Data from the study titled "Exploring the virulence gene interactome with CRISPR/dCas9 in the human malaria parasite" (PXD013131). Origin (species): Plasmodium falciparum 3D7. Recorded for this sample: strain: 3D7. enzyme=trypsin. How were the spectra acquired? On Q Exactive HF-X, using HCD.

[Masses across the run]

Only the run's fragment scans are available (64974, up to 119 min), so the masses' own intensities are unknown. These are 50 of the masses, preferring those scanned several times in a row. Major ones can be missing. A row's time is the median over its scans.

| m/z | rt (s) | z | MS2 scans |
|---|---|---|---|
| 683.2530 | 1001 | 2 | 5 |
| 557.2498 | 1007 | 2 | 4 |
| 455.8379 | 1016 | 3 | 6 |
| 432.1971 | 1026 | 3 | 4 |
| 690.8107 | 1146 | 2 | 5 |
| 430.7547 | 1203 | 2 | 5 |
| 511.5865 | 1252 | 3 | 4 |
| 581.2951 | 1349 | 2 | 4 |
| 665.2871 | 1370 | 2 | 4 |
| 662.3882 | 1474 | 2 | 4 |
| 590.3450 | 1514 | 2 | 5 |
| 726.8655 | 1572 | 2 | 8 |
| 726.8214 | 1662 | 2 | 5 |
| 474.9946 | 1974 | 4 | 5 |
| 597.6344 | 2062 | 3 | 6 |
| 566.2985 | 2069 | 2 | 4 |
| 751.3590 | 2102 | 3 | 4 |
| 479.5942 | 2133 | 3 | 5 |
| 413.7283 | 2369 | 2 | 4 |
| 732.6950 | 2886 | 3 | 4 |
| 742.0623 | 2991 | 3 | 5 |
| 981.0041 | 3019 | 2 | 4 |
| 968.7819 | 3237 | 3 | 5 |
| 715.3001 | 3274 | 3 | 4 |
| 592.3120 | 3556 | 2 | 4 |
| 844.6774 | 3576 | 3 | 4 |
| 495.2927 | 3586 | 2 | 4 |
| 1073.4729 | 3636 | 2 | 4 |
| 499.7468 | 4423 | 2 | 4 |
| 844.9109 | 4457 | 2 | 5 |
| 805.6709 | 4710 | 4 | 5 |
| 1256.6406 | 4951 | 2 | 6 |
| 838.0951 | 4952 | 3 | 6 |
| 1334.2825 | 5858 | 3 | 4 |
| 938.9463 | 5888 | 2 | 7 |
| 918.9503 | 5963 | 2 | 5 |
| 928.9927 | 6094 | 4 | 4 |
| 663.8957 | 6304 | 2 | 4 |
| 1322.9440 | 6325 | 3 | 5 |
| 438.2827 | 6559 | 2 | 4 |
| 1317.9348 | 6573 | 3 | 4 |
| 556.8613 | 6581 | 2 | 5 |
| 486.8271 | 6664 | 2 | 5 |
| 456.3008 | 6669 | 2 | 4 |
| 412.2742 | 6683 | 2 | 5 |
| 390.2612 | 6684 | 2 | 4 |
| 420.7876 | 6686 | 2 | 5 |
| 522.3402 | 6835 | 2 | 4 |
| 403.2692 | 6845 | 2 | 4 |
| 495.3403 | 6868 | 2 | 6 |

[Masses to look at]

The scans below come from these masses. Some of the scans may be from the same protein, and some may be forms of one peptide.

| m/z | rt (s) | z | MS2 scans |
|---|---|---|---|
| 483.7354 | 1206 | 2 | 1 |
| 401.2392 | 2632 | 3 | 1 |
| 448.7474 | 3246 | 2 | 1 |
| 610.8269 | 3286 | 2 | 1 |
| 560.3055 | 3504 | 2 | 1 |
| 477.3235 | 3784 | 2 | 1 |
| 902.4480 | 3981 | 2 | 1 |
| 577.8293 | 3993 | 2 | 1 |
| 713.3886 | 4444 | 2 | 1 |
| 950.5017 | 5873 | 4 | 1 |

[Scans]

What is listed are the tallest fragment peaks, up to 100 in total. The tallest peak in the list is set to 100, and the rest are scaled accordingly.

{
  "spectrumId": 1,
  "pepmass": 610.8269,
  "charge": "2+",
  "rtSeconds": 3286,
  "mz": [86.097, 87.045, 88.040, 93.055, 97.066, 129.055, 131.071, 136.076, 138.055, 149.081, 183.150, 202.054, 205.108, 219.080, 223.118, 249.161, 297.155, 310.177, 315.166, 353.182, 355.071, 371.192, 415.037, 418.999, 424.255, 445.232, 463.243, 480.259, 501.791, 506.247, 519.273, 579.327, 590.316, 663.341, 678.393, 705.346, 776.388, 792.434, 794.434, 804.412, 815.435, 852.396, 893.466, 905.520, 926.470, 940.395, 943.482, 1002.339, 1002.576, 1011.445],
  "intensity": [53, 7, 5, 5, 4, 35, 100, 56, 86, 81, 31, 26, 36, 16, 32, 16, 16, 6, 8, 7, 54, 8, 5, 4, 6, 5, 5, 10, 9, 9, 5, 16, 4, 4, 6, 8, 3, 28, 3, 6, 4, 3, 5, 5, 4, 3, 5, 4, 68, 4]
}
Best candidate: AM(+15.99)PINVVGFTR 0.99
Peak labels:
86.097 imm L/I
219.080 b2
424.255 int. PINV
480.259 y4
501.791 y9 2+
579.327 y5
678.393 y6
792.434 y7
905.520 y8
1002.576 y9

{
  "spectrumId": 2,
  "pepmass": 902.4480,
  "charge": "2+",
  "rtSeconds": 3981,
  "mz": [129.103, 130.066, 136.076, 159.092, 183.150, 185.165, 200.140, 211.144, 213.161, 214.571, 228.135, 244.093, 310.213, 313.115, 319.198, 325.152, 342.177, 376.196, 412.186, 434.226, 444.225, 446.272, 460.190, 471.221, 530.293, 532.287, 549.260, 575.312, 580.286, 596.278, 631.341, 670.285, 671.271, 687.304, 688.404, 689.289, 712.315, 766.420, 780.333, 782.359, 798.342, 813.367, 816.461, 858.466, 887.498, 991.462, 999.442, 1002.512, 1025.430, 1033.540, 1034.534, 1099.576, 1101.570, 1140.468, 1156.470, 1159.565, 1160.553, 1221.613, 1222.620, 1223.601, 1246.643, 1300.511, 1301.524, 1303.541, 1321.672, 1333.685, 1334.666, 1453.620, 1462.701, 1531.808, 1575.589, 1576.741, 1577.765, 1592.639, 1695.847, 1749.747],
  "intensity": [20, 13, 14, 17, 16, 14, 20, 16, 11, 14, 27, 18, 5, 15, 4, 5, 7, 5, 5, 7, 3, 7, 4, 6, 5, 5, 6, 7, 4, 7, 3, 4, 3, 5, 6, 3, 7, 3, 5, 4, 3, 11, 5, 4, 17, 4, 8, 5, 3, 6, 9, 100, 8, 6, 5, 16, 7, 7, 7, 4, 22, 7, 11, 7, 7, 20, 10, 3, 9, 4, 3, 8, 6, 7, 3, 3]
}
Best candidate: NLNESFPDAQLETGLR 0.99
Peak labels:
200.140 a2
228.135 b2
325.152 b3-NH3
342.177 b3
412.186 int. PDAQ
446.272 y4
471.221 b4
575.312 y5
687.304 b6-H2O
688.404 y6
816.461 y7
887.498 y8
1002.512 y9
1099.576 y10
1246.643 y11
1333.685 y12
1462.701 y13
1576.741 y14

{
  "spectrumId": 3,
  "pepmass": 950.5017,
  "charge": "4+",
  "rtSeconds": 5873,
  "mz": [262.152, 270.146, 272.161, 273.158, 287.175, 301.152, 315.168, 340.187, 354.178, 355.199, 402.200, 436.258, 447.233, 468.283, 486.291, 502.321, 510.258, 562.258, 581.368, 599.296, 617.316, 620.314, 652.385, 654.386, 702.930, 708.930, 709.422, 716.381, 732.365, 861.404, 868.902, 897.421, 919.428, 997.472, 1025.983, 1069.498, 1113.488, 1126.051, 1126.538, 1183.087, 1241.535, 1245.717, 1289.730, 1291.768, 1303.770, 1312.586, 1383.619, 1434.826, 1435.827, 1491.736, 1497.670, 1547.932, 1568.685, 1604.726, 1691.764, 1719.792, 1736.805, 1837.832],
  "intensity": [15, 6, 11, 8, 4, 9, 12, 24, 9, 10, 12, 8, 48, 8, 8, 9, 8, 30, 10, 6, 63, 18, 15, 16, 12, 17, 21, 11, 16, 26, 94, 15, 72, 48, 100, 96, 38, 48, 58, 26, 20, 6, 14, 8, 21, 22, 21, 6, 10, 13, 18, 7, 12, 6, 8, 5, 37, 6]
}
Best candidate: not identified

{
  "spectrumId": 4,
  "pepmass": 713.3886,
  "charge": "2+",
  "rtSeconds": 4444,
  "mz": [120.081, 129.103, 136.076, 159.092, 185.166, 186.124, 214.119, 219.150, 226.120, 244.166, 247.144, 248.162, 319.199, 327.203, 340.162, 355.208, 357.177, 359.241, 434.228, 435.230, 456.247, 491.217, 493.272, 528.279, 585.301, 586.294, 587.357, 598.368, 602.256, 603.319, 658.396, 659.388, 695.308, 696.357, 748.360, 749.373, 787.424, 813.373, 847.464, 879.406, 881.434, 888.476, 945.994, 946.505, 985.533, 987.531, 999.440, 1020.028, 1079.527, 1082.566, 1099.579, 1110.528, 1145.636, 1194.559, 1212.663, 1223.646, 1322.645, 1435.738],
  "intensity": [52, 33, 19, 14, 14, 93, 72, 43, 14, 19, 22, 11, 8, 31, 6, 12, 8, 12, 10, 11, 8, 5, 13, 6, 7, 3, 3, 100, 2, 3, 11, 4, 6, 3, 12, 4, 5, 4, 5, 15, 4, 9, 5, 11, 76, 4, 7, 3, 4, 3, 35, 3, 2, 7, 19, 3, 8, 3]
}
Best candidate: NVLNPTEALDALR 0.99
Peak labels:
186.124 a2
214.119 b2
327.203 b3
359.241 y3
493.272 y9 2+
587.357 y5
658.396 y6
787.424 y7
888.476 y8
985.533 y9
1082.566 y10-NH3
1099.579 y10
1212.663 y11
Likely co-fragmented peptide: VFLENVIKDSIMYTEHAK (3+), giving b2 247.144, y3 355.208, y5 585.301, b5 603.319, y6 748.360, y7 879.406, y9 1079.527, y11 1322.645, y12 1435.738

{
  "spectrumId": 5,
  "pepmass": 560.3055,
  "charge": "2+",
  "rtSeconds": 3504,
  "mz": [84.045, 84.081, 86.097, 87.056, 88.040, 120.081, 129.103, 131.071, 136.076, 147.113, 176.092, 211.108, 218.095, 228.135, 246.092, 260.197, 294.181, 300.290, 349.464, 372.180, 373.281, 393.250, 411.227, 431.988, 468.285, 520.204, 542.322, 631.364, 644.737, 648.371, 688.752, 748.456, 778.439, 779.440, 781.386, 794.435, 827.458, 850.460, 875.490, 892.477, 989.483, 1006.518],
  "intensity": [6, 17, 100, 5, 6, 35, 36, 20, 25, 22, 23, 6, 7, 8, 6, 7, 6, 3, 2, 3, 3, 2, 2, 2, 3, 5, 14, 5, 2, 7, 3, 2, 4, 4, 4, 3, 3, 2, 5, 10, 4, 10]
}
Best candidate: INNFEEILK 0.99
Peak labels:
84.045 imm E-H2O
84.081 imm K-NH3
86.097 imm L/I
87.056 imm N
120.081 imm F
129.103 y1-H2O
147.113 y1
211.108 b2-NH3
228.135 b2
260.197 y2
372.180 int. EEI
373.281 y3
520.204 int. NFEE
631.364 y5
778.439 y6
779.440 y6 13C
892.477 y7
989.483 y8-NH3
1006.518 y8

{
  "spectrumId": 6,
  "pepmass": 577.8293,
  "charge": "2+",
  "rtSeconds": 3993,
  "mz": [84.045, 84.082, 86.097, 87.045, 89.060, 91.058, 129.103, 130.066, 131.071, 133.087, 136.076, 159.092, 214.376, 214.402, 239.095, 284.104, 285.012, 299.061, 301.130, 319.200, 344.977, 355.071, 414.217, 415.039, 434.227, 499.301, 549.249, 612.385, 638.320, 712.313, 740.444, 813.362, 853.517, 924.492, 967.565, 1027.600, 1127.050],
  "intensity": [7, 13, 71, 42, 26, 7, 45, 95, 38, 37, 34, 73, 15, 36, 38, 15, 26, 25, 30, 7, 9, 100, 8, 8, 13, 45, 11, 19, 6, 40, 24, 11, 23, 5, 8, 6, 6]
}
Best candidate: WNIQIPQVR picked at isotope +1 0.99
Peak labels:
84.045 imm Q-NH3
86.097 imm L/I
159.092 imm W
284.104 b2-NH3
301.130 b2
414.217 b3
499.301 y4
612.385 y5
740.444 y6
967.565 y8

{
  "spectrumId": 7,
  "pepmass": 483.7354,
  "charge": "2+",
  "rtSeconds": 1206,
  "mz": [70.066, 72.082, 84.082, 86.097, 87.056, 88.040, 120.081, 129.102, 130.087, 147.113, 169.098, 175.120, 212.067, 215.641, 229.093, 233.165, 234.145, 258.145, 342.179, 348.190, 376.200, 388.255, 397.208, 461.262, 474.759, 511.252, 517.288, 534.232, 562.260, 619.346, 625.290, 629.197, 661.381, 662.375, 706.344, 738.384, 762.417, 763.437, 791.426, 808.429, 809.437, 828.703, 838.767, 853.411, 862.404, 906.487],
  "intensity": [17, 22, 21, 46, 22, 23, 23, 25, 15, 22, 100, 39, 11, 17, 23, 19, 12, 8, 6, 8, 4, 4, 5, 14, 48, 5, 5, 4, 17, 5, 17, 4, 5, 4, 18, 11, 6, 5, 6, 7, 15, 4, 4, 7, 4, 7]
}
Best candidate: NNLNNYSK 0.99
Peak labels:
84.082 imm K-NH3
86.097 imm L/I
87.056 a1
129.102 y1-H2O
130.087 y1-NH3
147.113 y1
212.067 b2-NH3
229.093 b2
234.145 y2
342.179 b3
397.208 y3
511.252 y4
625.290 y5
738.384 y6

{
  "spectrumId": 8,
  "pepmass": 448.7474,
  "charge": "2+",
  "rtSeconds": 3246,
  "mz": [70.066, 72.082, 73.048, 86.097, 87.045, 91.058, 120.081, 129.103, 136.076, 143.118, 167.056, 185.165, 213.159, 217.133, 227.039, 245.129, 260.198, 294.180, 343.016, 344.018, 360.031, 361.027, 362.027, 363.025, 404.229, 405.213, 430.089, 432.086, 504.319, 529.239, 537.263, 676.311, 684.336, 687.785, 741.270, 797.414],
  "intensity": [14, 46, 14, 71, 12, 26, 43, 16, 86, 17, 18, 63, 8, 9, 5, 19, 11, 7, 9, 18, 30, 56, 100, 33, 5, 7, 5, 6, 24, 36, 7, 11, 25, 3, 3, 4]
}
Best candidate: VIFDQFK 0.95
Peak labels:
72.082 imm V
86.097 imm L/I
120.081 imm F
129.103 y1-H2O
185.165 a2
213.159 b2
294.180 y2
404.229 y3-H2O
405.213 y3-NH3
537.263 y4
684.336 y5
797.414 y6

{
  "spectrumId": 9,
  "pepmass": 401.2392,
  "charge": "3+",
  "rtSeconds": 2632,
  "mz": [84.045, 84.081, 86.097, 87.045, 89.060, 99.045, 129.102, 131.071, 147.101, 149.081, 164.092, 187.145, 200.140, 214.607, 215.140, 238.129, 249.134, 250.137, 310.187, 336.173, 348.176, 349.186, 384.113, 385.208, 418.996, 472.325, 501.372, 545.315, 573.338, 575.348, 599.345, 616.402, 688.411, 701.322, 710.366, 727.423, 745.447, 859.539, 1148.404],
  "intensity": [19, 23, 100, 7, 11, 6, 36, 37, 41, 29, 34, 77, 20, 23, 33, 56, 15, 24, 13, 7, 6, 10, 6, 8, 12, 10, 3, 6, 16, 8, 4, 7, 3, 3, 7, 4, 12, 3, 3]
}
Best candidate: TIEIEDKIIK 0.99
Peak labels:
84.045 imm E-H2O
84.081 imm K-NH3
86.097 imm L/I
129.102 y1-H2O
187.145 y3 2+
215.140 b2
501.372 y4
616.402 y5
745.447 y6

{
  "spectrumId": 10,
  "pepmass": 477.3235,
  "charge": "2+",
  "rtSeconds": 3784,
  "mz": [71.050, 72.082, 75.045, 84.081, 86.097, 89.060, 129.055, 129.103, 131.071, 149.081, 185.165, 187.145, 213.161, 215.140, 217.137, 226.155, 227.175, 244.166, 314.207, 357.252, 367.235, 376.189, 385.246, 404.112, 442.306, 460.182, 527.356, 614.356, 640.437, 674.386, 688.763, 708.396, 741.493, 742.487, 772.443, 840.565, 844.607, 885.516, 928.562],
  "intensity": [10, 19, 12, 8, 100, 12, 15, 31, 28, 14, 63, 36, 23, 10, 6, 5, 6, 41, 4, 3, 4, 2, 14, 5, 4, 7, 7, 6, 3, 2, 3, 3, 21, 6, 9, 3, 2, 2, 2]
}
Best candidate: IVTILGIPK 0.99
Peak labels:
72.082 imm V
84.081 imm K-NH3
86.097 imm L/I
129.103 y1-H2O
185.165 a2
187.145 int. TI-CO
213.161 b2
215.140 int. TI
226.155 y2-H2O
227.175 int. IL
244.166 y2
314.207 b3
357.252 y3
385.246 int. TILG
527.356 y5
640.437 y6
741.493 y7
840.565 y8

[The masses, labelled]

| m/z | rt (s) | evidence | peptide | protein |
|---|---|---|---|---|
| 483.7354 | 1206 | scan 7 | NNLNNYSK | Eukaryotic translation initiation factor 3 subunit B (Q8I3T1) |
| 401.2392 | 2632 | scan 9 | TIEIEDKIIK | Ras-related protein Rab-1B (A0A5K1K8H7) |
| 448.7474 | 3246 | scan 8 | VIFDQFK | Syntaxin-binding protein, putative (C6KSX9) |
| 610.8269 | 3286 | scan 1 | AM(+15.99)PINVVGFTR | Eukaryotic translation initiation factor 3 subunit B (Q8I3T1) |
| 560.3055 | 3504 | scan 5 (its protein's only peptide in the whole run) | INNFEEILK | PFC0760c (rests on one peptide) |
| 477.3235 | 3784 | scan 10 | IVTILGIPK | Eukaryotic translation initiation factor 3 subunit B (Q8I3T1) |
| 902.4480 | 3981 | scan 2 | NLNESFPDAQLETGLR | Glideosome-associated connector (A0A5K1K8J3) |
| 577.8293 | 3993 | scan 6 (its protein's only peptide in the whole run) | WNIQIPQVR picked at isotope +1 | 2-oxoglutarate dehydrogenase E1 component (Q8I6S5) (rests on one peptide) |
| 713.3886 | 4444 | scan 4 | NVLNPTEALDALR | Syntaxin-binding protein, putative (C6KSX9) |
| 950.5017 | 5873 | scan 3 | unknown | - |

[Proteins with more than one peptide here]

- Scans 1, 7 and 10: 3 peptides of Eukaryotic translation initiation factor 3 subunit B (PF3D7_0517700, Q8I3T1). These scans cover residues 50-58, 153-163 and 629-636 of its 716 residues.
- Scans 4 and 8: 2 peptides of Syntaxin-binding protein, putative (PF3D7_0613700, C6KSX9). These scans cover residues 404-416 and 692-698 of its 703 residues.